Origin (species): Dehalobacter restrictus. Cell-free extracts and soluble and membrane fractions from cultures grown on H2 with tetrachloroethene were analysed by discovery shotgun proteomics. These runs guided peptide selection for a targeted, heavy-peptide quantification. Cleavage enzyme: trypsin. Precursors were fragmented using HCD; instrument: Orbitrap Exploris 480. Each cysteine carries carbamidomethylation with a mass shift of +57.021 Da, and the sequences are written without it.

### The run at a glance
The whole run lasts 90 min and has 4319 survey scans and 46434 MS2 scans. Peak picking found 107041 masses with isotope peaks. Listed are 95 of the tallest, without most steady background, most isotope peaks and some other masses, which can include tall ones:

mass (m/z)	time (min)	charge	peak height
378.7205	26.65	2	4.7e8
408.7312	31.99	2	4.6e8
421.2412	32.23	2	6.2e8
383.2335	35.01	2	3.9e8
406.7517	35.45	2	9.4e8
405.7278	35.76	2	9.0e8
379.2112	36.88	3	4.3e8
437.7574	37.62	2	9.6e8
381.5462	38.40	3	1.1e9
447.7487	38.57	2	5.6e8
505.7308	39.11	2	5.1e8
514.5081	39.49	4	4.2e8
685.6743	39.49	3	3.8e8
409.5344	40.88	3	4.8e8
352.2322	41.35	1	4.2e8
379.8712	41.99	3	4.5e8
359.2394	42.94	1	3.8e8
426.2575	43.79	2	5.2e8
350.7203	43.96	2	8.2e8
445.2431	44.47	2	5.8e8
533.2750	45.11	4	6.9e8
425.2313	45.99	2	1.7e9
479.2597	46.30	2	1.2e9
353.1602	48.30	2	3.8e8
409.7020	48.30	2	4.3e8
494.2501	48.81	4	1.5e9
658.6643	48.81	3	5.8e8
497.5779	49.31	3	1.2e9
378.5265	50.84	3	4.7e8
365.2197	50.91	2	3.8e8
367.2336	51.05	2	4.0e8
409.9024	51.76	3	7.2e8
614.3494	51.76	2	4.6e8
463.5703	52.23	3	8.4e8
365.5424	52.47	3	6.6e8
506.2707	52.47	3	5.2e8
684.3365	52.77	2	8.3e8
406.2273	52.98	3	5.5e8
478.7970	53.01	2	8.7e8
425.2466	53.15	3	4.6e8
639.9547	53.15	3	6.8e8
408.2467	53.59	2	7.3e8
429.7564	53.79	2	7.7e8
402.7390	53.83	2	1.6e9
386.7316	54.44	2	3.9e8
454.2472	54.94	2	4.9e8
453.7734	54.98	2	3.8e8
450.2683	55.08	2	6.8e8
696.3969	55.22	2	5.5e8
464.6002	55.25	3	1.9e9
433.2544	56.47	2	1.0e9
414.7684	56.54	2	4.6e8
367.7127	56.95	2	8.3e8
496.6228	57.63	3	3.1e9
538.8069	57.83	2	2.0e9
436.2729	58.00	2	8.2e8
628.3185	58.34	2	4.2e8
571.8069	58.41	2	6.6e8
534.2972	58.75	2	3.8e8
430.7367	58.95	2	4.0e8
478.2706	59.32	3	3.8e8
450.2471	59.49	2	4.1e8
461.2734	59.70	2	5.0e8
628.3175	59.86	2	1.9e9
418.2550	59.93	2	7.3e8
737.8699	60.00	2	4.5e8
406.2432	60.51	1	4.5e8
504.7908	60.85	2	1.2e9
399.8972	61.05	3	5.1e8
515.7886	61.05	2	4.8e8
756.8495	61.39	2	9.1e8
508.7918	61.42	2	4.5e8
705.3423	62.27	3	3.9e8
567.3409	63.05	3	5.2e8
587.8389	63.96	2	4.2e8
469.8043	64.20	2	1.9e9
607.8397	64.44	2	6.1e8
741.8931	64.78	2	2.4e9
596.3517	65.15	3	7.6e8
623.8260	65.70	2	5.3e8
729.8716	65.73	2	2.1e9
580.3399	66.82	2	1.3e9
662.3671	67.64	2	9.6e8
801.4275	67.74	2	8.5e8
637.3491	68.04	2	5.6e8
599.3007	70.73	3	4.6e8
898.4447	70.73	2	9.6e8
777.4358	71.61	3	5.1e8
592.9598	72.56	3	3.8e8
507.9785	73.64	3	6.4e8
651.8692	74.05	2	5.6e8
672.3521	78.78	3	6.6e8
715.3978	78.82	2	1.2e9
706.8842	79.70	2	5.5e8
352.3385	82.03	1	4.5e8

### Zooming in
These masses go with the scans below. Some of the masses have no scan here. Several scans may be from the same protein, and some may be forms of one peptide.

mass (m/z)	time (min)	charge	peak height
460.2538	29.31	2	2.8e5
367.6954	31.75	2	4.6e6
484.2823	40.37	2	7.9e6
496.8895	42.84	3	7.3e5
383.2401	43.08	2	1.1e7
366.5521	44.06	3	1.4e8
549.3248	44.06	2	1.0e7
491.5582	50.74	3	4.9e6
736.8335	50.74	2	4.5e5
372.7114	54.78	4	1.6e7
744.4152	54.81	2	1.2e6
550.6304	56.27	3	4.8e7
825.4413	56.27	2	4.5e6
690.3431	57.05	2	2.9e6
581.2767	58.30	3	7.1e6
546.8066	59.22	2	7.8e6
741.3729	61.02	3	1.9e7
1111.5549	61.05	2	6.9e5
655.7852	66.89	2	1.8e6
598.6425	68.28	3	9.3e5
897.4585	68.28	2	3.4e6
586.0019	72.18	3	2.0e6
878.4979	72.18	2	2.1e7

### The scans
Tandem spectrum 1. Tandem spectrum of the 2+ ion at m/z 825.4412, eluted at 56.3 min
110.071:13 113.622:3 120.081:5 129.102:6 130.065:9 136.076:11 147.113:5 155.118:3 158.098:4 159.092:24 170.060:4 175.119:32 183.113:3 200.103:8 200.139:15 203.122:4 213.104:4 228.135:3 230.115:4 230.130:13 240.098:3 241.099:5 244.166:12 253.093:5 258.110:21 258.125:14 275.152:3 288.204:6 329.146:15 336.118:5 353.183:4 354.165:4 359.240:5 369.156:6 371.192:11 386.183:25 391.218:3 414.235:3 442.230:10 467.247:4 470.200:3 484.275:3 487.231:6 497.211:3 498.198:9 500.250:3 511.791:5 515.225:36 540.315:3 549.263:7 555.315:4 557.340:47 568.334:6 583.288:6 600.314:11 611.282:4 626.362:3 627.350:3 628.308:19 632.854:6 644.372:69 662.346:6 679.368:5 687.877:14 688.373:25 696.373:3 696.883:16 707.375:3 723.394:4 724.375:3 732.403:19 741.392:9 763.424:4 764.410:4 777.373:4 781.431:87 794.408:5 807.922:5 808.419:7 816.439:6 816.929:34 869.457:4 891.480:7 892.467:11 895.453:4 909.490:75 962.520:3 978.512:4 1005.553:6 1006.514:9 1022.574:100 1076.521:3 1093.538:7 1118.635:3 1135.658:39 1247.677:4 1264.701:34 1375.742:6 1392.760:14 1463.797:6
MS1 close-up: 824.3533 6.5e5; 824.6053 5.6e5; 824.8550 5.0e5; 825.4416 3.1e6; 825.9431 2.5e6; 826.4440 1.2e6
Ions assigned:
- 175.119: y1
- 288.204: y2
- 359.240: y3
- 557.340: y5
- 644.372: y6
- 781.431: y7
- 391.218: y7++
- 909.490: y8
- 1022.574: y9
- 511.791: y9++
- 1135.658: y10
- 568.334: y10++
- 1264.701: y11
- 632.854: y11++
- 1392.760: y12
- 696.883: y12++
- 1463.797: y13
- 732.403: y13++
- 258.125: b2
- 386.183: b3
- 515.225: b4
- 628.308: b5
- 741.392: b6
- 869.457: b7
- 1006.514: b8
- 1093.538: b9
- 540.315: y5-NH3
- 626.362: y6-H2O
- 627.350: y6-NH3
- 763.424: y7-H2O
- 764.410: y7-NH3
- 891.480: y8-H2O
- 892.467: y8-NH3
- 1005.553: y9-NH3
- 1118.635: y10-NH3
- 1247.677: y11-NH3
- 1375.742: y12-NH3
- 687.877: y12-H2O++
- 688.373: y12-NH3++
- 369.156: b3-NH3
- 497.211: b4-H2O
- 498.198: b4-NH3
- 611.282: b5-NH3
- 1076.521: b9-NH3
- 230.130: a2
- 487.231: a4
- 600.314: a5
- 978.512: a8
- 816.439: parent-H2O++
- 816.929: parent-NH3++
- 200.103: internal AQ
- 230.115: internal QE-CO
- 240.098: internal QE-H2O
- 258.110: internal QE
- 329.146: internal AQE
- 353.183: internal QEI-H2O
- 371.192: internal QEI
- 442.230: internal AQEI
- 484.275: internal QEIL
- 110.071: immonium H
- 159.092: immonium W
Peptide matches:
  WAQEILQHSPTALR (confidence 0.99)
Protein: 1,4-dihydroxy-2-naphthoyl-CoA synthase (menB, A0A857DKC2)

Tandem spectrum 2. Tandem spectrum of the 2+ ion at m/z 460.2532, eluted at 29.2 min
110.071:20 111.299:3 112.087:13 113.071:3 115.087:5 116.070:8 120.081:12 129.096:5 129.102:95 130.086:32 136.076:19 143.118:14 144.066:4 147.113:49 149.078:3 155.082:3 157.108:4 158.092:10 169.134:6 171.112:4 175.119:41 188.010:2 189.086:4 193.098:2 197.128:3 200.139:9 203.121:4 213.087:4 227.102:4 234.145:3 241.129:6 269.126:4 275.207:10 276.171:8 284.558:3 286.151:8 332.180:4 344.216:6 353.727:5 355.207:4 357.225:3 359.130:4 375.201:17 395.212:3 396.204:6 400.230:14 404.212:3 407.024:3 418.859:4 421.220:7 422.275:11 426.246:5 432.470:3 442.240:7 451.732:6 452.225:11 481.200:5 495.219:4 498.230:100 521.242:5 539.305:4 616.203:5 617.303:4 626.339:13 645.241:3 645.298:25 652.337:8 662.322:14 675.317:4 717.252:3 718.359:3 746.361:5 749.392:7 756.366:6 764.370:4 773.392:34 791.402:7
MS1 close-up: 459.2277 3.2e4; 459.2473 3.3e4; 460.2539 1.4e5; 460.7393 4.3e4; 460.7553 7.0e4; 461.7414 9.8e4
Ions assigned:
- 147.113: y1
- 275.207: y2
- 422.275: y3
- 286.151: b2
- 498.230: b4
- 645.298: b5
- 773.392: b6
- 129.102: y1-H2O
- 130.086: y1-NH3
- 269.126: b2-NH3
- 481.200: b4-NH3
- 756.366: b6-NH3
- 355.207: a3
- 617.303: a5
- 112.087: immonium R-NH3
- 120.081: immonium F
Peptide matches:
  REPDFKK (confidence 0.55)
  anything else (confidence 0.45)
Protein: 1,4-dihydroxy-2-naphthoyl-CoA synthase (menB, A0A857DKC2), if the peptide is right

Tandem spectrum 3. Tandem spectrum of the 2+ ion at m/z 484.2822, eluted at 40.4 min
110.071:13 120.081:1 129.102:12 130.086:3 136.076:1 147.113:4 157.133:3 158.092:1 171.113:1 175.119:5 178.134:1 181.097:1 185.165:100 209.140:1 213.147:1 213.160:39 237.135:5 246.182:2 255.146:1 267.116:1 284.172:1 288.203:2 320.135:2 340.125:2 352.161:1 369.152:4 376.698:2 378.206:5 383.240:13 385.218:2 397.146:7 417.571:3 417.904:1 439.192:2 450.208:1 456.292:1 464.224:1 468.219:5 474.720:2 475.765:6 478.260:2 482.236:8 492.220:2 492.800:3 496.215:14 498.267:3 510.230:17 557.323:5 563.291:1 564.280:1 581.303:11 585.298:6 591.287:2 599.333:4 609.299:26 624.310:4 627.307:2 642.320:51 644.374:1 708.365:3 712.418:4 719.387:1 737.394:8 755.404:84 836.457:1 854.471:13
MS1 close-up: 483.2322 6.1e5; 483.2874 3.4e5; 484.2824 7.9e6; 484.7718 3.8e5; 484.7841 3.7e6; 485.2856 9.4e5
Ions assigned:
- 147.113: y1
- 246.182: y2
- 383.240: y3
- 498.267: y4
- 585.298: y5
- 642.320: y6
- 755.404: y7
- 378.206: y7++
- 854.471: y8
- 213.160: b2
- 129.102: y1-H2O
- 130.086: y1-NH3
- 624.310: y6-H2O
- 737.394: y7-H2O
- 836.457: y8-H2O
- 185.165: a2
- 475.765: parent-NH3++
- 171.113: internal IG
- 209.140: internal HV-CO
- 237.135: internal HV
- 340.125: internal SDH
- 352.161: internal DHV
- 397.146: internal GSDH
- 439.192: internal SDHV
- 110.071: immonium H
Peptide matches:
  IVIGSDHVK (confidence 0.99)
Protein: UDP-glucose 6-dehydrogenase (GQ588_09945, A0A857DJF3)

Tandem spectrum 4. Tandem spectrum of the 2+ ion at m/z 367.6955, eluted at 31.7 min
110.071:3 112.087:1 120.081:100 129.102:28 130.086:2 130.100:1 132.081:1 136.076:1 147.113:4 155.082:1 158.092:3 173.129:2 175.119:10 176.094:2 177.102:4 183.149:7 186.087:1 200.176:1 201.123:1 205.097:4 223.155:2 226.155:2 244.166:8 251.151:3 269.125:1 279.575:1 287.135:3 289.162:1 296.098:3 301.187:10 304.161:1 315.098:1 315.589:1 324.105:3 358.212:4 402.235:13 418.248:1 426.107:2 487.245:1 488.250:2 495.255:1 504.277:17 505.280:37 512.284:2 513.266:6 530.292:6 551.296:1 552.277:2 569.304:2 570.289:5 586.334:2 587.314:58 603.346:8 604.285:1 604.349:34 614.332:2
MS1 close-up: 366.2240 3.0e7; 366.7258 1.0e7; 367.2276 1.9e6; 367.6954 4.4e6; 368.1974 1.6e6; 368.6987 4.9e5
Ions assigned:
- 147.113: y1
- 244.166: y2
- 301.187: y3
- 402.235: y4
- 530.292: y5
- 587.314: y6
- 205.097: b2
- 129.102: y1-H2O
- 130.086: y1-NH3
- 226.155: y2-H2O
- 512.284: y5-H2O
- 513.266: y5-NH3
- 569.304: y6-H2O
- 570.289: y6-NH3
- 177.102: a2
- 155.082: internal GP
- 158.092: internal GQ-CO
- 186.087: internal GQ
- 269.125: internal GQT-H2O
- 287.135: internal GQT
- 120.081: immonium F
Peptide matches:
  FGQTGPK (confidence 0.99)
Protein: 1,4-dihydroxy-2-naphthoyl-CoA synthase (menB, A0A857DKC2)

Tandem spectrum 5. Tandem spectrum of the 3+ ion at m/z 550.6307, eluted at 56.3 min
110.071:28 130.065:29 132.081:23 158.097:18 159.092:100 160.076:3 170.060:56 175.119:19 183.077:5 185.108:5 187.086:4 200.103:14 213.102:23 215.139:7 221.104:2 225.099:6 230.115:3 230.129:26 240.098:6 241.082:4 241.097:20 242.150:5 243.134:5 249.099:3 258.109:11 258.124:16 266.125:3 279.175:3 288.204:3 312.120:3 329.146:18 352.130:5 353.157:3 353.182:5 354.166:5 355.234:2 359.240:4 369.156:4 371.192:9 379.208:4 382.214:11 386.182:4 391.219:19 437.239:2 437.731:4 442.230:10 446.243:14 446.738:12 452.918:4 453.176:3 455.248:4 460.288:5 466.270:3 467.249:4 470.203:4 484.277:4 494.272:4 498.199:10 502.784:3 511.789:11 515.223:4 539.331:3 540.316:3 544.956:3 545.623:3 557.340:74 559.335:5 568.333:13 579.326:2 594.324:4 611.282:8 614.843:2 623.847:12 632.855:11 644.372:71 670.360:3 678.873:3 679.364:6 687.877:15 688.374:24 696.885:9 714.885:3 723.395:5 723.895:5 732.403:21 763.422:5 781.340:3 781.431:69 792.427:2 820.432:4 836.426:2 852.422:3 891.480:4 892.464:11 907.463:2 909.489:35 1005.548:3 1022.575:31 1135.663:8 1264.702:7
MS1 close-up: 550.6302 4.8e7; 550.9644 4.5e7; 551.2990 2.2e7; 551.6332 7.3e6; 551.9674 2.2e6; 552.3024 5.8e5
Same neutral mass as scan 1, at another charge and at about the same time. Shared peaks include scan 1's y9, y9++, y10, y10++, y11, y11++, y12++ and y13++.
Ions assigned:
- 175.119: y1
- 288.204: y2
- 359.240: y3
- 460.288: y4
- 557.340: y5
- 279.175: y5++
- 644.372: y6
- 781.431: y7
- 391.219: y7++
- 909.489: y8
- 455.248: y8++
- 1022.575: y9
- 511.789: y9++
- 1135.663: y10
- 568.333: y10++
- 1264.702: y11
- 632.855: y11++
- 696.885: y12++
- 732.403: y13++
- 258.124: b2
- 386.182: b3
- 515.223: b4
- 539.331: y5-H2O
- 540.316: y5-NH3
- 763.422: y7-H2O
- 382.214: y7-H2O++
- 891.480: y8-H2O
- 892.464: y8-NH3
- 446.243: y8-H2O++
- 446.738: y8-NH3++
- 1005.548: y9-NH3
- 502.784: y9-H2O++
- 623.847: y11-H2O++
- 687.877: y12-H2O++
- 688.374: y12-NH3++
- 723.895: y13-NH3++
- 369.156: b3-NH3
- 498.199: b4-NH3
- 611.282: b5-NH3
- 852.422: b7-NH3
- 230.129: a2
- 544.956: parent-NH3+++
- 200.103: internal AQ
- 215.139: internal EI-CO
- 225.099: internal HS
- 230.115: internal QE-CO
- 240.098: internal QE-H2O
- 242.150: internal LQ
- 243.134: internal EI
- 258.109: internal QE
- 266.125: internal QH
- 329.146: internal AQE
- 353.157: internal QHS
- 353.182: internal QEI-H2O
- 355.234: internal ILQ
- 371.192: internal QEI
- 379.208: internal LQH
- 442.230: internal AQEI
- 484.277: internal QEIL
- 110.071: immonium H
- 159.092: immonium W
Peptide matches:
  WAQEILQHSPTALR (confidence 0.99)
Protein: 1,4-dihydroxy-2-naphthoyl-CoA synthase (menB, A0A857DKC2)

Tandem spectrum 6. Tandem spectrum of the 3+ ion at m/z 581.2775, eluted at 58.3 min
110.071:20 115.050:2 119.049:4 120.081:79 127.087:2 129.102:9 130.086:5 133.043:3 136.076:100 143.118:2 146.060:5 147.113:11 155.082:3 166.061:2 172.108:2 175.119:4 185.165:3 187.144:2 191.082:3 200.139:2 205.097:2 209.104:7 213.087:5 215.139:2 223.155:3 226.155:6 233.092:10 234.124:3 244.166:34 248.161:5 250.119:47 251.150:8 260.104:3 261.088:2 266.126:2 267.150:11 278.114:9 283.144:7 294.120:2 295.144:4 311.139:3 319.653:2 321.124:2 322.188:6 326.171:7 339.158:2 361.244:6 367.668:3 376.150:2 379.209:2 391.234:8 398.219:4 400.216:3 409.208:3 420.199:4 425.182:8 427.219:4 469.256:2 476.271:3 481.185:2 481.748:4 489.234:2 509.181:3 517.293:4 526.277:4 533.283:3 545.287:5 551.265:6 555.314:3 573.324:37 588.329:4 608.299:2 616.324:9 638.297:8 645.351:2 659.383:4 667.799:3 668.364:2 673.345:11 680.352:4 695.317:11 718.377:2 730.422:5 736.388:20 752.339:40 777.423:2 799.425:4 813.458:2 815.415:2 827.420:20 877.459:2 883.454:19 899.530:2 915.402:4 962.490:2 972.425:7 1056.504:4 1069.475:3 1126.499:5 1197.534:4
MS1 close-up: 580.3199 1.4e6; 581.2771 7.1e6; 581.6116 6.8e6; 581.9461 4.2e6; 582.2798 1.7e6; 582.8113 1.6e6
Ions assigned:
- 147.113: y1
- 244.166: y2
- 391.234: y3
- 551.265: y4
- 638.297: y5
- 319.653: y5++
- 695.317: y6
- 752.339: y7
- 915.402: y8
- 972.425: y9
- 1069.475: y10
- 1126.499: y11
- 1197.534: y12
- 667.799: y13++
- 295.144: b2
- 545.287: b4
- 616.324: b5
- 673.345: b6
- 827.420: b8
- 129.102: y1-H2O
- 130.086: y1-NH3
- 226.155: y2-H2O
- 311.139: y5-NH3++
- 339.158: y6-H2O++
- 367.668: y7-H2O++
- 267.150: a2
- 517.293: a4
- 588.329: a5
- 645.351: a6
- 799.425: a8
- 115.050: internal GG
- 127.087: internal GP-CO
- 155.082: internal GP
- 209.104: internal HA
- 223.155: internal LH-CO
- 251.150: internal LH
- 266.126: internal HAG
- 322.188: internal LHA
- 379.209: internal LHAG
- 398.219: internal FLH
- 469.256: internal FLHA
- 110.071: immonium H
- 120.081: immonium F
- 133.043: immonium C(cam)
- 136.076: immonium Y
Peptide matches:
  FFLHAGPGYGGSCFPK (confidence 0.99)
Protein: UDP-glucose 6-dehydrogenase (GQ588_09945, A0A857DJF3)
Probable second peptide in the scan: NYFYPDLTK, charge 2, m/z 580.79; its peaks: y2 248.161, b2 278.114, y3 361.244, b3 425.182, y4 476.271, y5 573.324, y6 736.388, y7 883.454

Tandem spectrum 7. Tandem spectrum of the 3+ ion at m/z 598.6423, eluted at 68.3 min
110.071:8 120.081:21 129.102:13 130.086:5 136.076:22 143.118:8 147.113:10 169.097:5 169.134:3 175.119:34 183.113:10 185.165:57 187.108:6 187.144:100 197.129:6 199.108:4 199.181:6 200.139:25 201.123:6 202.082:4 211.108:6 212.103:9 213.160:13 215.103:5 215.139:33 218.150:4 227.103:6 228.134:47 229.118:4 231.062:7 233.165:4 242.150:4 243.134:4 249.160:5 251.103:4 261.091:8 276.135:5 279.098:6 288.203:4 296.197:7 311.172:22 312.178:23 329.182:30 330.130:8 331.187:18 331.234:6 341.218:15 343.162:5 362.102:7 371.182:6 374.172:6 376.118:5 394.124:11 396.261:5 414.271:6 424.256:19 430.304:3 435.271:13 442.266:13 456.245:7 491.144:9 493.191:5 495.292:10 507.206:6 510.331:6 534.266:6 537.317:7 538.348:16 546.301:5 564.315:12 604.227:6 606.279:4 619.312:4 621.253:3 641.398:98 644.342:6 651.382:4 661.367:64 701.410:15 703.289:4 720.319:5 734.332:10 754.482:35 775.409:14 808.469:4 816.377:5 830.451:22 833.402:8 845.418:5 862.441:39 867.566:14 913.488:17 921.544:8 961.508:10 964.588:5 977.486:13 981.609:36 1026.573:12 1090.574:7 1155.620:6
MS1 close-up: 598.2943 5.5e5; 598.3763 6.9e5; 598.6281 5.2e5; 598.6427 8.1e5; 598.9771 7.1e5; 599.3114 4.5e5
Ions assigned:
- 175.119: y1
- 288.203: y2
- 435.271: y3
- 564.315: y4
- 661.367: y5
- 331.187: y5++
- 775.409: y6
- 862.441: y7
- 961.508: y8
- 228.134: b2
- 341.218: b3
- 456.245: b4
- 619.312: b5
- 734.332: b6
- 833.402: b7
- 546.301: y4-H2O
- 644.342: y5-NH3
- 845.418: y7-NH3
- 211.108: b2-NH3
- 816.377: b7-NH3
- 200.139: a2
- 343.162: internal NID
- 374.172: internal PEF
- 394.124: internal DYD
- 493.191: internal DYDV
- 507.206: internal IDYD
- 120.081: immonium F
- 136.076: immonium Y
Peptide matches:
  LNIDYDVVSNPEFLR (confidence 0.99)
Protein: UDP-glucose 6-dehydrogenase (GQ588_09945, A0A857DJF3)
Probable second peptide in the scan: TLNLLPNVLAK, charge 2, m/z 598.38; its peaks: y1 147.113, b2 215.139, y2 218.150, b3 329.182, y3 331.234, y4 430.304, b4 442.266, y6 641.398, y7 754.482, y8 867.566, y9 981.609

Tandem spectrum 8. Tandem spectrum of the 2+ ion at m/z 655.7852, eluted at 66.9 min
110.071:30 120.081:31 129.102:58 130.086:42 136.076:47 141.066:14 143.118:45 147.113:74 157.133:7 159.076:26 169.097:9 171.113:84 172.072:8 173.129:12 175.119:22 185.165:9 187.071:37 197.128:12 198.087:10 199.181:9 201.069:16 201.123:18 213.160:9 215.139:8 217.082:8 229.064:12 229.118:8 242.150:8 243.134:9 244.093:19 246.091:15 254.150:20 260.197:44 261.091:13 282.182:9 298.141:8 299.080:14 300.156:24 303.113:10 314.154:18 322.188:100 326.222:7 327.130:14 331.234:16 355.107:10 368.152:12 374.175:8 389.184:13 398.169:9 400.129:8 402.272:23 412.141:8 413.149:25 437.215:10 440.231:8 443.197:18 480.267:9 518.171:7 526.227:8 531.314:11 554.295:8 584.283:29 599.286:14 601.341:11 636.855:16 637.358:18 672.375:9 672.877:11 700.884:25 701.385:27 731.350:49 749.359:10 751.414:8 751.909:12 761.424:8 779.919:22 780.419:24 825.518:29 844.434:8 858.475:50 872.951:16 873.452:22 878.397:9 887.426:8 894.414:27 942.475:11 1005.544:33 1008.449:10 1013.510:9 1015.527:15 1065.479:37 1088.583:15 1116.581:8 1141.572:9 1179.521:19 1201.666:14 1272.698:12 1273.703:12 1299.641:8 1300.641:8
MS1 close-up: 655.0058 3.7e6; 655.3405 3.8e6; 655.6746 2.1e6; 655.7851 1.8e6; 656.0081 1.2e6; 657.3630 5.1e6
Ions assigned:
- 175.119: y1
- 322.188: y2
- 437.215: y3
- 584.283: y4
- 731.350: y5
- 894.414: y6
- 1008.449: y7
- 1065.479: y8
- 1179.521: y9
- 246.091: b2
- 303.113: b3
- 229.064: b2-NH3
- 400.129: b4-NH3
- 120.081: immonium F
- 136.076: immonium Y
Peptide matches:
  MNGNYFFDFR (confidence 0.99)
Protein: UDP-glucose 6-dehydrogenase (GQ588_09945, A0A857DJF3)

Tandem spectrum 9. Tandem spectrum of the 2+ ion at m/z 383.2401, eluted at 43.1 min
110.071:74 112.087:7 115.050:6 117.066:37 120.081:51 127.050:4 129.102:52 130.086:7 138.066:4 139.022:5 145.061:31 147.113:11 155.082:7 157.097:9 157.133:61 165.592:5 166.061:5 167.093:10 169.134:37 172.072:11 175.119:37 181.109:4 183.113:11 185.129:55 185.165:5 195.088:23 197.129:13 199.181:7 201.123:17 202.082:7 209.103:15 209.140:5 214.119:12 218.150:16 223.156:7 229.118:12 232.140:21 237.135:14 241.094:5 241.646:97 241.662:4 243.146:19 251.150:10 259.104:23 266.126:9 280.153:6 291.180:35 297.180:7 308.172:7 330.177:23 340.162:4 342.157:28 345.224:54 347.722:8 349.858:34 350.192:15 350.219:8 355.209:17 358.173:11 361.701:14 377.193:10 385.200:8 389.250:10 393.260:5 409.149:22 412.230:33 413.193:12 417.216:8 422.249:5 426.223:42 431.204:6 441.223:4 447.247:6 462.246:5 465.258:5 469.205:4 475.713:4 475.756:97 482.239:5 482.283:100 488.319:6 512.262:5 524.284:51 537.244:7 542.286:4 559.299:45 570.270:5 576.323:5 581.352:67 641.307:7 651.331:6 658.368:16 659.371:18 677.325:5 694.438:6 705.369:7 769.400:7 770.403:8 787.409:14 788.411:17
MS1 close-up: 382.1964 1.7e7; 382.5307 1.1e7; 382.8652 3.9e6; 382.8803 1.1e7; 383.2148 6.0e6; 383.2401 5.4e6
Ions assigned:
- 175.119: y1
- 232.140: y2
- 345.224: y3
- 482.283: y4
- 241.646: y4++
- 581.352: y5
- 291.180: y5++
- 694.438: y6
- 347.722: y6++
- 185.129: b2
- 465.258: y4-NH3
- 157.133: a2
- 308.172: internal HIG
- 350.219: internal LVH
- 110.071: immonium H
- 112.087: immonium R-NH3
Peptide matches:
  ALVHIGR (confidence 0.95)
Protein: UDP-glucose 6-dehydrogenase (GQ588_09945, A0A857DJF3)

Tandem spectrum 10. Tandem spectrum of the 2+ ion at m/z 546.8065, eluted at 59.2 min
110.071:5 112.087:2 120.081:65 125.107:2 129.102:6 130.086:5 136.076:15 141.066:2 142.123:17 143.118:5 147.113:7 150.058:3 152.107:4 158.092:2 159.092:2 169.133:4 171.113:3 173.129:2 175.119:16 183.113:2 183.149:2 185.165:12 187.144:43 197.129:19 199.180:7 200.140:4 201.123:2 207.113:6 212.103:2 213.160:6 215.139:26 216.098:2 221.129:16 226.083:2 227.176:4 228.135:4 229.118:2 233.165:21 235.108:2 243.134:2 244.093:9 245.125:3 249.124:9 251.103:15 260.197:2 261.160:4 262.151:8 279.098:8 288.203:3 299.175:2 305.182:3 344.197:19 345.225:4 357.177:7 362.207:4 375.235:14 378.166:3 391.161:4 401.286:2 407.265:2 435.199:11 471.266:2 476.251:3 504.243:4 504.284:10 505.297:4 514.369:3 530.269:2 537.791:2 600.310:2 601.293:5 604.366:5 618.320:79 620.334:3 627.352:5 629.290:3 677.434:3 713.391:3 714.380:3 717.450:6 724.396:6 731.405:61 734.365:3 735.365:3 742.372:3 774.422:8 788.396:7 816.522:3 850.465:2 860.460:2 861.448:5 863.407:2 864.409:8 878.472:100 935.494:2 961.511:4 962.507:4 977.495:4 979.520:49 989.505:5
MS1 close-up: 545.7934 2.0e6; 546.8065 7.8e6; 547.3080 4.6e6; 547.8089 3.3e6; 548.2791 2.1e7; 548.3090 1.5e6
Ions assigned:
- 175.119: y1
- 262.151: y2
- 375.235: y3
- 618.320: y5
- 731.405: y6
- 878.472: y7
- 979.520: y8
- 215.139: b2
- 362.207: b3
- 158.092: y1-NH3
- 245.125: y2-NH3
- 600.310: y5-H2O
- 601.293: y5-NH3
- 713.391: y6-H2O
- 714.380: y6-NH3
- 860.460: y7-H2O
- 861.448: y7-NH3
- 961.511: y8-H2O
- 197.129: b2-H2O
- 344.197: b3-H2O
- 187.144: a2
- 173.129: internal IS-CO
- 183.113: internal IS-H2O
- 200.140: internal IN-CO
- 201.123: internal IS
- 216.098: internal NE-CO
- 221.129: internal TF-CO
- 226.083: internal NE-H2O
- 228.135: internal IN
- 233.165: internal FI-CO
- 243.134: internal EI
- 244.093: internal NE
- 249.124: internal TF
- 261.160: internal FI
- 357.177: internal INE
- 476.251: internal TFIN
- 504.243: internal FINE
- 112.087: immonium R-NH3
- 120.081: immonium F
- 962.507: y8-H2O 13C
Peptide matches:
  ITFINEISR (confidence 0.99)
Protein: UDP-glucose 6-dehydrogenase (GQ588_09945, A0A857DJF3)

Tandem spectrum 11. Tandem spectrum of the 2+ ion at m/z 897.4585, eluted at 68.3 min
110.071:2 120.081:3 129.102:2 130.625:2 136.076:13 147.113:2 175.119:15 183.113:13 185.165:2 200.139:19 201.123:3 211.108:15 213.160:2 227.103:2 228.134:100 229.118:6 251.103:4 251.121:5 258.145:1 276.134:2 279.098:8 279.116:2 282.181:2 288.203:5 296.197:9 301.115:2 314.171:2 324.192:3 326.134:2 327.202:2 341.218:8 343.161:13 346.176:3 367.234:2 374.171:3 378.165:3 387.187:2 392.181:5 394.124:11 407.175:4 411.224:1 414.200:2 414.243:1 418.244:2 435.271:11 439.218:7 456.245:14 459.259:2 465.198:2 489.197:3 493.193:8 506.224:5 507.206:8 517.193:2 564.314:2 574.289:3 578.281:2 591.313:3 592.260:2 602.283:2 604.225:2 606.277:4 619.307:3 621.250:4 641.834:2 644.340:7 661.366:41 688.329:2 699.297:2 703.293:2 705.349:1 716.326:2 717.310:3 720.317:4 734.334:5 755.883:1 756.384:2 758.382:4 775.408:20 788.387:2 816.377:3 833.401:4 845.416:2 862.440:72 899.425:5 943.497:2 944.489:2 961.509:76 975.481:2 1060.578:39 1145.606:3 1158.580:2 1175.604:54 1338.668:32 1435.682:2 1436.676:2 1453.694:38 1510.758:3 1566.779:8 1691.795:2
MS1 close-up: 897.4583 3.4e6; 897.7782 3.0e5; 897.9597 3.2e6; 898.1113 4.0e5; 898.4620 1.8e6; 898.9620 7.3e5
The same neutral mass as scan 7, at another charge and at about the same time. Shared peaks include that scan's y1, y2, y3, y4, y5, y6, y7 and y8.
Ions assigned:
- 175.119: y1
- 288.203: y2
- 435.271: y3
- 564.314: y4
- 661.366: y5
- 775.408: y6
- 862.440: y7
- 961.509: y8
- 1060.578: y9
- 1175.604: y10
- 1338.668: y11
- 1453.694: y12
- 1566.779: y13
- 228.134: b2
- 341.218: b3
- 456.245: b4
- 619.307: b5
- 734.334: b6
- 833.401: b7
- 418.244: y3-NH3
- 644.340: y5-NH3
- 758.382: y6-NH3
- 845.416: y7-NH3
- 943.497: y8-H2O
- 944.489: y8-NH3
- 1158.580: y10-NH3
- 1435.682: y12-H2O
- 1436.676: y12-NH3
- 211.108: b2-NH3
- 324.192: b3-NH3
- 439.218: b4-NH3
- 602.283: b5-NH3
- 716.326: b6-H2O
- 717.310: b6-NH3
- 816.377: b7-NH3
- 200.139: a2
- 591.313: a5
- 201.123: internal ID-CO
- 227.103: internal PE
- 229.118: internal ID
- 251.103: internal DY-CO
- 279.098: internal DY
- 314.171: internal DVV
- 343.161: internal NID
- 374.171: internal PEF
- 378.165: internal YDV
- 392.181: internal IDY
- 394.124: internal DYD
- 493.193: internal DYDV
- 506.224: internal NIDY
- 507.206: internal IDYD
- 120.081: immonium F
- 136.076: immonium Y
Peptide matches:
  LNIDYDVVSNPEFLR (confidence 0.99)
Protein: UDP-glucose 6-dehydrogenase (GQ588_09945, A0A857DJF3)

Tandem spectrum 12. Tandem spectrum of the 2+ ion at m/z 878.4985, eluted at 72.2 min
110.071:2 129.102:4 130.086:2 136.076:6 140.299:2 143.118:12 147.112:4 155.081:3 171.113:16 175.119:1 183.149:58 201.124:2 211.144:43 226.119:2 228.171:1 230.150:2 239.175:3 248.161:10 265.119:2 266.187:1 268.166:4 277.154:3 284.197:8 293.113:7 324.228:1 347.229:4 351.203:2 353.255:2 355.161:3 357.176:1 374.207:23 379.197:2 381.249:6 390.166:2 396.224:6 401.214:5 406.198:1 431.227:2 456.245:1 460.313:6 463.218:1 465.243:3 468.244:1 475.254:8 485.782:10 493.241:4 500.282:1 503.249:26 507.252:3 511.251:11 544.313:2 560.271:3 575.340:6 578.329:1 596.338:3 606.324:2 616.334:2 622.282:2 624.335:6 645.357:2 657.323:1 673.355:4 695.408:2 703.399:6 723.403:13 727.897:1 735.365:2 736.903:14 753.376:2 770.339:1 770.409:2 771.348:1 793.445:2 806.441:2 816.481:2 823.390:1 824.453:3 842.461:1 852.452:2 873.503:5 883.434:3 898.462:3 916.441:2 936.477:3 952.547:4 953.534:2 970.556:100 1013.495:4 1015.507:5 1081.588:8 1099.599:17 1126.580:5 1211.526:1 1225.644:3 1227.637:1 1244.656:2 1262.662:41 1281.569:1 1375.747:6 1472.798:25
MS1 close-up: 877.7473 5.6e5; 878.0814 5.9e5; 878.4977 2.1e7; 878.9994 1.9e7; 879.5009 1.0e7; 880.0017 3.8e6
Ions assigned:
- 147.112: y1
- 248.161: y2
- 347.229: y3
- 460.313: y4
- 575.340: y5
- 703.399: y6
- 816.481: y7
- 873.503: y8
- 970.556: y9
- 485.782: y9++
- 1099.599: y10
- 1262.662: y11
- 1375.747: y12
- 1472.798: y13
- 736.903: y13++
- 793.445: y14++
- 171.113: b2
- 284.197: b3
- 381.249: b4
- 129.102: y1-H2O
- 130.086: y1-NH3
- 230.150: y2-H2O
- 952.547: y9-H2O
- 953.534: y9-NH3
- 1081.588: y10-H2O
- 1244.656: y11-H2O
- 727.897: y13-H2O++
- 266.187: b3-H2O
- 143.118: a2
- 353.255: a4
- 155.081: internal PG
- 183.149: internal IP-CO
- 201.124: internal VT
- 211.144: internal IP
- 265.119: internal YE-CO
- 268.166: internal PGL
- 277.154: internal IY
- 293.113: internal YE
- 324.228: internal IIP
- 357.176: internal LQD
- 374.207: internal PIY
- 390.166: internal YEP
- 396.224: internal PGLQ
- 406.198: internal IYE
- 456.245: internal QDLV
- 503.249: internal PIYE
- 511.251: internal PGLQD
- 624.335: internal PGLQDL
- 657.323: internal PIYEPG
- 136.076: immonium Y
Peptide matches:
  GIIPIYEPGLQDLVTK (confidence 0.99)
Protein: UDP-glucose 6-dehydrogenase (GQ588_09945, A0A857DJF3)

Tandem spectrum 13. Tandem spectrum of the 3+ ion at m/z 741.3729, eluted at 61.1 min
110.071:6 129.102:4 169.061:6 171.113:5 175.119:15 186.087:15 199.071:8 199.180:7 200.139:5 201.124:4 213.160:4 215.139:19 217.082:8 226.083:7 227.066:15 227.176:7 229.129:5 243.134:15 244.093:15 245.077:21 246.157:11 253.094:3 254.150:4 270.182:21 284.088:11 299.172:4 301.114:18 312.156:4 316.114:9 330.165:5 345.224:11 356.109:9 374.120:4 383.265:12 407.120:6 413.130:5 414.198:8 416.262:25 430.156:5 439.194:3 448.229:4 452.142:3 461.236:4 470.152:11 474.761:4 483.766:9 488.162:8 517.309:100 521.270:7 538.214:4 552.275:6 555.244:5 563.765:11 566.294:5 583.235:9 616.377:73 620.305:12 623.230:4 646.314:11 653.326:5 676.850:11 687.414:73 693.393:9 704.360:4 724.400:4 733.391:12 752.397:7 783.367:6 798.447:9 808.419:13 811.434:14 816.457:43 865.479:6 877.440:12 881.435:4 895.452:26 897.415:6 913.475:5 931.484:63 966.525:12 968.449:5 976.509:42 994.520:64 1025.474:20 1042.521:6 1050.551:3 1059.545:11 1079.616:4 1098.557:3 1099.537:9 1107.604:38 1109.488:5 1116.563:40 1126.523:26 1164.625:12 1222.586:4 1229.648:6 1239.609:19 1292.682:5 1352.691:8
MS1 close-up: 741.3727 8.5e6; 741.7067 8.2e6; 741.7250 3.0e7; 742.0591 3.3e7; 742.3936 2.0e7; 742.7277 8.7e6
Ions assigned:
- 461.236: y4
- 646.314: y6
- 783.367: y7
- 897.415: y8
- 968.449: y9
- 1025.474: y10
- 1126.523: y11
- 563.765: y11++
- 1239.609: y12
- 620.305: y12++
- 1352.691: y13
- 676.850: y13++
- 733.391: y14++
- 811.434: y16++
- 245.077: b2
- 374.120: b3
- 488.162: b4
- 881.435: b17++
- 129.102: y1-H2O
- 1109.488: y11-NH3
- 1222.586: y12-NH3
- 227.066: b2-H2O
- 356.109: b3-H2O
- 470.152: b4-H2O
- 583.235: b5-H2O
- 217.082: a2
- 270.182: internal IGV
- 383.265: internal IGVI
- 414.198: internal ENIG
- 110.071: immonium H
Peptide matches:
  EDENIGVIILTGANHGQGQEK (confidence 0.99)
Protein: 1,4-dihydroxy-2-naphthoyl-CoA synthase (menB, A0A857DKC2)
Probable second peptide in the scan: LESLLHDSVIGQDEAVTAVAR, charge 3, m/z 741.73; its peaks: y1 175.119, b2 243.134, y2 246.157, b3 330.165, y3 345.224, y4 416.262, y5 517.309, y6 616.377, y7 687.414, b6 693.393, b7 808.419, y8 816.457, b8 895.452, y9 931.484, b9 994.520, y10 1059.545, b10 1107.604, y11 1116.563, b11 1164.625, y12 1229.648, b12 1292.682

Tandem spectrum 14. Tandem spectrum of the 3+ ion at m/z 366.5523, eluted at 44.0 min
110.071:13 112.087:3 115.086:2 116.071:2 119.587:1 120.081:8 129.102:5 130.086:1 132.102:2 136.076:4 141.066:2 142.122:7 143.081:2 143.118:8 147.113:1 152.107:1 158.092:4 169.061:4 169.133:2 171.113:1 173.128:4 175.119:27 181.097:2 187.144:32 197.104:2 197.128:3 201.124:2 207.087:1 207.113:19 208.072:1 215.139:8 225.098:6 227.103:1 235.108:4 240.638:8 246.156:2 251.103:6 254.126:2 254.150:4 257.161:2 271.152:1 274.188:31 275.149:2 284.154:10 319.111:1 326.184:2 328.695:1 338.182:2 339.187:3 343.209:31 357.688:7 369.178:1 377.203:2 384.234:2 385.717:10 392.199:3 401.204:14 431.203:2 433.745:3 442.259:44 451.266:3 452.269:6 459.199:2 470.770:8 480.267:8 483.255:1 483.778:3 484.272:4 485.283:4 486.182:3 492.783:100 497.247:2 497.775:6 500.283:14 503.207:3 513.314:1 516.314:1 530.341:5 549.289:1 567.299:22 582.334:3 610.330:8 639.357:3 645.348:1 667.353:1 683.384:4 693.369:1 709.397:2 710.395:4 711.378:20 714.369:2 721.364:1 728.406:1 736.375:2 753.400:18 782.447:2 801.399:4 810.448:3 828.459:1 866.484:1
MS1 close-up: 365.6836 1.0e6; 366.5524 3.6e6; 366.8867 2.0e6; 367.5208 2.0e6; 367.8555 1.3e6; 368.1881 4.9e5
Ions assigned:
- 175.119: y1
- 274.188: y2
- 500.283: y4
- 328.695: y5++
- 385.717: y6++
- 492.783: y8++
- 215.139: b2
- 158.092: y1-NH3
- 257.161: y2-NH3
- 483.255: y4-NH3
- 639.357: y5-NH3
- 753.400: y6-NH3
- 377.203: y6-NH3++
- 866.484: y7-NH3
- 433.745: y7-NH3++
- 483.778: y8-H2O++
- 484.272: y8-NH3++
- 197.128: b2-H2O
- 187.144: a2
- 227.103: internal PE
- 271.152: internal NR
- 384.234: internal INR
- 485.283: internal TINR
- 497.247: internal NRPE
- 112.087: immonium R-NH3
Peptide matches:
  ITINRPEVR (confidence 0.99)
Protein: 1,4-dihydroxy-2-naphthoyl-CoA synthase (menB, A0A857DKC2)

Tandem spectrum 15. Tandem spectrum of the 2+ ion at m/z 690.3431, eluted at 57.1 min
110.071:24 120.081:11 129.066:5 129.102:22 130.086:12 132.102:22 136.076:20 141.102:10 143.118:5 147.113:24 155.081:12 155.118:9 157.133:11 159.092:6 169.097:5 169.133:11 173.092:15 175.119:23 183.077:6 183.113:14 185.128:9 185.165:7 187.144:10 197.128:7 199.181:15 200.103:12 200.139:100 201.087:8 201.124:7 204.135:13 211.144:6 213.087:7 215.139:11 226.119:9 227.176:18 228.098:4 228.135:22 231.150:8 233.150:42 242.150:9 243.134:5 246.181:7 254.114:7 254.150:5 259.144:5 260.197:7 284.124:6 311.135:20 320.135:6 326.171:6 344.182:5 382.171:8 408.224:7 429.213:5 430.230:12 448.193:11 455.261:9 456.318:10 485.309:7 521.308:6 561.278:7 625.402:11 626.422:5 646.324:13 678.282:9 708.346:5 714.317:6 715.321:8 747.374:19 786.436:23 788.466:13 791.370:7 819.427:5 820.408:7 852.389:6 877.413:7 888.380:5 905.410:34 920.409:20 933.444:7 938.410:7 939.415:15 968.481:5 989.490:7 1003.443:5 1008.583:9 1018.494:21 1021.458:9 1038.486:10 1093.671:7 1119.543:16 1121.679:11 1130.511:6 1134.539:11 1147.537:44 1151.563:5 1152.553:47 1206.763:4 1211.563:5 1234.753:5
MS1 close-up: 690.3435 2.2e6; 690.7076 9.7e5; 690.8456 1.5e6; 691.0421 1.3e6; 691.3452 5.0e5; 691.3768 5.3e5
Ions assigned:
- 132.102: y1
- 233.150: y2
- 989.490: y8
- 1152.553: y9
- 228.135: b2
- 905.410: b7
- 1018.494: b8
- 1147.537: b9
- 215.139: y2-H2O
- 344.182: y3-H2O
- 1134.539: y9-H2O
- 888.380: b7-NH3
- 1130.511: b9-NH3
- 200.139: a2
- 877.413: a7
- 1119.543: a9
- 136.076: immonium Y
Peptide matches:
  NIYDRNELETI (confidence 0.99)
Protein: UDP-glucose 6-dehydrogenase (GQ588_09945, A0A857DJF3)

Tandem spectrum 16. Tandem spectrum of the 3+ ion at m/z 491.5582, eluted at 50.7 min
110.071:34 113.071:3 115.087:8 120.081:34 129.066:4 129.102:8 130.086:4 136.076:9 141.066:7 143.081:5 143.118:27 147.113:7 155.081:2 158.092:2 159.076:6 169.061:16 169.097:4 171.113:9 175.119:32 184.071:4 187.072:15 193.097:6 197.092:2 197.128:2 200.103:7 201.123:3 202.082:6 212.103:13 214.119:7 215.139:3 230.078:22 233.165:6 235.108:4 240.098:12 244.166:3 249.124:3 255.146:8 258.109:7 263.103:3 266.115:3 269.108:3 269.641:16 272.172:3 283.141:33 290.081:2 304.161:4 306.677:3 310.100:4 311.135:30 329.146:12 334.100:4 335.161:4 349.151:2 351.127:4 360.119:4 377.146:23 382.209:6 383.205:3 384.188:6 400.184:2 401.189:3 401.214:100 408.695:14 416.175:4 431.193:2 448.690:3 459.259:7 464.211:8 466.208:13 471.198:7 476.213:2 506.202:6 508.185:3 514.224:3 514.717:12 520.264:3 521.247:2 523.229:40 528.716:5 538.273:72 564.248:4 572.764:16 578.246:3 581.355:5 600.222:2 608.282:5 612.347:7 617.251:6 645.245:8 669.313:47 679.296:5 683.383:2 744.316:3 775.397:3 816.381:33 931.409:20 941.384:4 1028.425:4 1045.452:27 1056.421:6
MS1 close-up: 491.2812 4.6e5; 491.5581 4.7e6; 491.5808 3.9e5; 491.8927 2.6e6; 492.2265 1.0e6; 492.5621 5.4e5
Ions assigned:
- 175.119: y1
- 304.161: y2
- 401.214: y3
- 538.273: y4
- 269.641: y4++
- 669.313: y5
- 335.161: y5++
- 816.381: y6
- 408.695: y6++
- 931.409: y7
- 466.208: y7++
- 1045.452: y8
- 523.229: y8++
- 572.764: y9++
- 608.282: y10++
- 187.072: b2
- 258.109: b3
- 329.146: b4
- 158.092: y1-NH3
- 383.205: y3-H2O
- 384.188: y3-NH3
- 520.264: y4-H2O
- 521.247: y4-NH3
- 400.184: y6-NH3++
- 1028.425: y8-NH3
- 514.224: y8-H2O++
- 514.717: y8-NH3++
- 564.248: y9-NH3++
- 169.061: b2-H2O
- 240.098: b3-H2O
- 311.135: b4-H2O
- 159.076: a2
- 115.087: internal AA-CO
- 129.066: internal GA
- 143.081: internal AA
- 143.118: internal AV-CO
- 171.113: internal AV
- 200.103: internal GAA
- 202.082: internal ND-CO
- 214.119: internal VN
- 230.078: internal ND
- 235.108: internal DF-CO
- 263.103: internal DF
- 269.108: internal MH
- 377.146: internal NDF
- 416.175: internal FMH
- 476.213: internal VNDF
- 508.185: internal NDFM
- 110.071: immonium H
- 120.081: immonium F
Peptide matches:
  EGAAVNDFMHPER (confidence 0.99)
Protein: UDP-glucose 6-dehydrogenase (GQ588_09945, A0A857DJF3)

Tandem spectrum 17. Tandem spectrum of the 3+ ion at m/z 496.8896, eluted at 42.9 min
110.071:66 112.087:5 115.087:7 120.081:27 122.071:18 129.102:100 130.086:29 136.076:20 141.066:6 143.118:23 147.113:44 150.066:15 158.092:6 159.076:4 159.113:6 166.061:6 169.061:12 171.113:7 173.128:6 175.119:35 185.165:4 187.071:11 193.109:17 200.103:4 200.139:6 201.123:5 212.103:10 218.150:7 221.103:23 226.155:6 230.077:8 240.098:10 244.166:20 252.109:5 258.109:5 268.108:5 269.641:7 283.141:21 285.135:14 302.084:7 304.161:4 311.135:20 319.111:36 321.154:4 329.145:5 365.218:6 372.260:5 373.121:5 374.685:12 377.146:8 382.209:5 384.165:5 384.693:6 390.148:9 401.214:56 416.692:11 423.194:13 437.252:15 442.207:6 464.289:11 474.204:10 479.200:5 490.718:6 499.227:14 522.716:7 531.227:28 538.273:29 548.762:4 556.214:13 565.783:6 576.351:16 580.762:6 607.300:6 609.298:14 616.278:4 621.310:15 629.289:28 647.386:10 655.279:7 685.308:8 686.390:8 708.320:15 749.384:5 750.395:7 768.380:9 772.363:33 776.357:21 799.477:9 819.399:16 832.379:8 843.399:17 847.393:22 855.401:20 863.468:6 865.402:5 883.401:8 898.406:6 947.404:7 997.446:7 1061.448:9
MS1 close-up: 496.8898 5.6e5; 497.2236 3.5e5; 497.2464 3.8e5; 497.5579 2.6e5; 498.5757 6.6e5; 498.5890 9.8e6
Against scan 16, this peptide measures about 15.99 Da heavier. Shared peaks include scan 16's b2, b3, b4, y1, y2, y3, y4 and y4++. Moved by the same mass, divided by the ion's charge: that scan's y5 to 685.308, y6 to 832.379, y6++ to 416.692, y7 to 947.404, y7++ to 474.204.
Ions assigned:
- 175.119: y1
- 304.161: y2
- 401.214: y3
- 538.273: y4
- 269.641: y4++
- 685.308: y5
- 832.379: y6
- 416.692: y6++
- 947.404: y7
- 474.204: y7++
- 1061.448: y8
- 531.227: y8++
- 580.762: y9++
- 616.278: y10++
- 187.071: b2
- 258.109: b3
- 329.145: b4
- 158.092: y1-NH3
- 621.310: y5-CH4SO
- 768.380: y6-CH4SO
- 384.693: y6-CH4SO++
- 883.401: y7-CH4SO
- 442.207: y7-CH4SO++
- 997.446: y8-CH4SO
- 499.227: y8-CH4SO++
- 522.716: y8-NH3++
- 548.762: y9-CH4SO++
- 169.061: b2-H2O
- 240.098: b3-H2O
- 311.135: b4-H2O
- 159.076: a2
- 200.103: internal GAA
- 377.146: internal NDF
- 110.071: immonium H
- 112.087: immonium R-NH3
- 120.081: immonium F
Peptide matches:
  EGAAVNDFM[Oxidation]HPER (confidence 0.99)
Protein: UDP-glucose 6-dehydrogenase (GQ588_09945, A0A857DJF3)

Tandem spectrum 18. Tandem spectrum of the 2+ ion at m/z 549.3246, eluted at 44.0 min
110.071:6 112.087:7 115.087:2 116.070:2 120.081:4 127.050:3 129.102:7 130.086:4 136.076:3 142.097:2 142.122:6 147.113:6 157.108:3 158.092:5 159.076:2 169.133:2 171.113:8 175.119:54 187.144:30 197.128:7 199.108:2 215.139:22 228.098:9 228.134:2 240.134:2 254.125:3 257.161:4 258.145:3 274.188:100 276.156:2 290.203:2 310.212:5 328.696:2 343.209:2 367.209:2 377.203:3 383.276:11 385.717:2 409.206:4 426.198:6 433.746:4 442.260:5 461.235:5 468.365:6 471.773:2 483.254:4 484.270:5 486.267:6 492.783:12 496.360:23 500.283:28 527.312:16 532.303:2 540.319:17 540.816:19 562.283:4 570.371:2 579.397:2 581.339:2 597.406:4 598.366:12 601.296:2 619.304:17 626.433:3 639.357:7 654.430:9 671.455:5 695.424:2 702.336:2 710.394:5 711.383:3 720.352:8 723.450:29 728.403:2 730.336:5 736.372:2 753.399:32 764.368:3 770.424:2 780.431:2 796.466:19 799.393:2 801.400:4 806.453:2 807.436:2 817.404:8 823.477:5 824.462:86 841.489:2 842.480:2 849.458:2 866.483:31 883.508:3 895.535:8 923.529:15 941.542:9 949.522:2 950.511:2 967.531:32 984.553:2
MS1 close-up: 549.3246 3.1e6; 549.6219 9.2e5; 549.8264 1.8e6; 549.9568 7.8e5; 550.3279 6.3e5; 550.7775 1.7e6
The same neutral mass as scan 14, at another charge and at about the same time. The peaks in common include scan 14's b2, y1, y2, y4, y5++, y6++ and y8++.
Ions assigned:
- 175.119: y1
- 274.188: y2
- 500.283: y4
- 328.696: y5++
- 770.424: y6
- 385.717: y6++
- 883.508: y7
- 984.553: y8
- 492.783: y8++
- 215.139: b2
- 442.260: b4
- 598.366: b5
- 695.424: b6
- 824.462: b7
- 923.529: b8
- 157.108: y1-H2O
- 158.092: y1-NH3
- 257.161: y2-NH3
- 483.254: y4-NH3
- 639.357: y5-NH3
- 753.399: y6-NH3
- 377.203: y6-NH3++
- 866.483: y7-NH3
- 433.746: y7-NH3++
- 967.531: y8-NH3
- 484.270: y8-NH3++
- 197.128: b2-H2O
- 310.212: b3-H2O
- 581.339: b5-NH3
- 806.453: b7-H2O
- 807.436: b7-NH3
- 187.144: a2
- 570.371: a5
- 796.466: a7
- 895.535: a8
- 540.319: parent-H2O++
- 540.816: parent-NH3++
- 228.134: internal IN
- 112.087: immonium R-NH3
Peptide matches:
  ITINRPEVR (confidence 0.99)
Protein: 1,4-dihydroxy-2-naphthoyl-CoA synthase (menB, A0A857DKC2)

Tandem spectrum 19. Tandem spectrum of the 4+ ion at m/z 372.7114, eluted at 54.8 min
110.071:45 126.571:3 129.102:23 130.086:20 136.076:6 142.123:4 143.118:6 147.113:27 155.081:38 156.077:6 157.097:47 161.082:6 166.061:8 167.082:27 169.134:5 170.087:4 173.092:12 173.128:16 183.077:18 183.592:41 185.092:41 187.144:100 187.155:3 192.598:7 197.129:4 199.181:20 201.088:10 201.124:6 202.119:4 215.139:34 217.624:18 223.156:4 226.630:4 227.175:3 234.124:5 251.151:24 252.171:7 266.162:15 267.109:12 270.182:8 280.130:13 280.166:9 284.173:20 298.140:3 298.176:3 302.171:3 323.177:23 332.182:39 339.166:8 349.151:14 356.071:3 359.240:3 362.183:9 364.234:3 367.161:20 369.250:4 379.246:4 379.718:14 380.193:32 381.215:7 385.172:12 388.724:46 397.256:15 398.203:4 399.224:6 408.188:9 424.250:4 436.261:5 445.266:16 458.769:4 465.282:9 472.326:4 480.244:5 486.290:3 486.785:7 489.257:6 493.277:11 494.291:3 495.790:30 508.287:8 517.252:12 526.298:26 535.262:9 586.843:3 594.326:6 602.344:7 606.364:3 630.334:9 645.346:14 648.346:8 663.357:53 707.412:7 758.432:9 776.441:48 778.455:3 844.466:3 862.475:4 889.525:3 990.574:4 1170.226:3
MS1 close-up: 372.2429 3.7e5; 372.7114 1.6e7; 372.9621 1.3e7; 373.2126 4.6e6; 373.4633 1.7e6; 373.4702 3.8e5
Ions assigned:
- 147.113: y1
- 284.173: y2
- 397.256: y3
- 526.298: y4
- 663.357: y5
- 332.182: y5++
- 776.441: y6
- 388.724: y6++
- 889.525: y7
- 445.266: y7++
- 990.574: y8
- 495.790: y8++
- 201.088: b2
- 298.140: b3
- 385.172: b4
- 129.102: y1-H2O
- 130.086: y1-NH3
- 266.162: y2-H2O
- 379.246: y3-H2O
- 508.287: y4-H2O
- 645.346: y5-H2O
- 323.177: y5-H2O++
- 758.432: y6-H2O
- 379.718: y6-H2O++
- 436.261: y7-H2O++
- 486.785: y8-H2O++
- 586.843: y10-H2O++
- 183.077: b2-H2O
- 280.130: b3-H2O
- 367.161: b4-H2O
- 480.244: b5-H2O
- 173.092: a2
- 157.097: internal PS-CO
- 167.082: internal PS-H2O
- 173.128: internal SI-CO
- 185.092: internal PS
- 187.144: internal IT-CO
- 197.129: internal IT-H2O
- 199.181: internal II-CO
- 201.124: internal SI
- 215.139: internal IT
- 223.156: internal IH-CO
- 227.175: internal II
- 251.151: internal IH
- 267.109: internal HE
- 280.166: internal PSI-H2O
- 298.176: internal PSI
- 302.171: internal SIT
- 362.183: internal IHE-H2O
- 364.234: internal IIH
- 380.193: internal IHE
- 399.224: internal PSIT
- 465.282: internal TIIH
- 493.277: internal IIHE
- 517.252: internal HELH
- 110.071: immonium H
Peptide matches:
  EAPSITIIHELHK (confidence 0.99)
Protein: UDP-glucose 6-dehydrogenase (GQ588_09945, A0A857DJF3)

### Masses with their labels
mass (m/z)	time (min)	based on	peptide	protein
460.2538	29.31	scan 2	REPDFKK (uncertain)	menB, if the peptide is right
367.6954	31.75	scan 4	FGQTGPK	menB
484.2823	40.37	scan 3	IVIGSDHVK	UDP-glucose 6-dehydrogenase (A0A857DJF3)
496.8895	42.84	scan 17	EGAAVNDFM[Oxidation]HPER	UDP-glucose 6-dehydrogenase (A0A857DJF3)
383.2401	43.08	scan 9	ALVHIGR	UDP-glucose 6-dehydrogenase (A0A857DJF3)
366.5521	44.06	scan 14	ITINRPEVR	menB
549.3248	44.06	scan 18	ITINRPEVR	menB
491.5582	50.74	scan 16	EGAAVNDFMHPER	UDP-glucose 6-dehydrogenase (A0A857DJF3)
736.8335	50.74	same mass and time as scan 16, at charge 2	EGAAVNDFMHPER	UDP-glucose 6-dehydrogenase (A0A857DJF3)
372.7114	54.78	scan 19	EAPSITIIHELHK	UDP-glucose 6-dehydrogenase (A0A857DJF3)
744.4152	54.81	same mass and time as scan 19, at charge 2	EAPSITIIHELHK	UDP-glucose 6-dehydrogenase (A0A857DJF3)
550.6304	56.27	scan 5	WAQEILQHSPTALR	menB
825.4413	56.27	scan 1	WAQEILQHSPTALR	menB
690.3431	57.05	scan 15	NIYDRNELETI	UDP-glucose 6-dehydrogenase (A0A857DJF3)
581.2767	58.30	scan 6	FFLHAGPGYGGSCFPK	UDP-glucose 6-dehydrogenase (A0A857DJF3)
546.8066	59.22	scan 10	ITFINEISR	UDP-glucose 6-dehydrogenase (A0A857DJF3)
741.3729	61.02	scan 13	EDENIGVIILTGANHGQGQEK	menB
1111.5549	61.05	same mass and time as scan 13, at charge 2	EDENIGVIILTGANHGQGQEK	menB
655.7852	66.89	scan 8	MNGNYFFDFR	UDP-glucose 6-dehydrogenase (A0A857DJF3)
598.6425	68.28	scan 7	LNIDYDVVSNPEFLR	UDP-glucose 6-dehydrogenase (A0A857DJF3)
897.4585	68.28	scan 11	LNIDYDVVSNPEFLR	UDP-glucose 6-dehydrogenase (A0A857DJF3)
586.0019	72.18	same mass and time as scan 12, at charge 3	GIIPIYEPGLQDLVTK	UDP-glucose 6-dehydrogenase (A0A857DJF3)
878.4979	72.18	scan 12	GIIPIYEPGLQDLVTK	UDP-glucose 6-dehydrogenase (A0A857DJF3)

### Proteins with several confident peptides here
- Scans 1, 4, 5, 13, 14 and 18: 4 peptides of 1,4-dihydroxy-2-naphthoyl-CoA synthase (menB, A0A857DKC2). These scans cover residues 27-35, 55-75, 147-153 and 212-225 of its 280 residues. Scan 2 may belong here too.
- Scans 3, 6, 7, 8, 9, 10, 11, 12, 15, 16, 17 and 19: 10 peptides of UDP-glucose 6-dehydrogenase (GQ588_09945, A0A857DJF3). These scans cover residues 43-58, 144-180, 222-230, 255-270, 274-280, 335-347 and 410-430 of its 439 residues.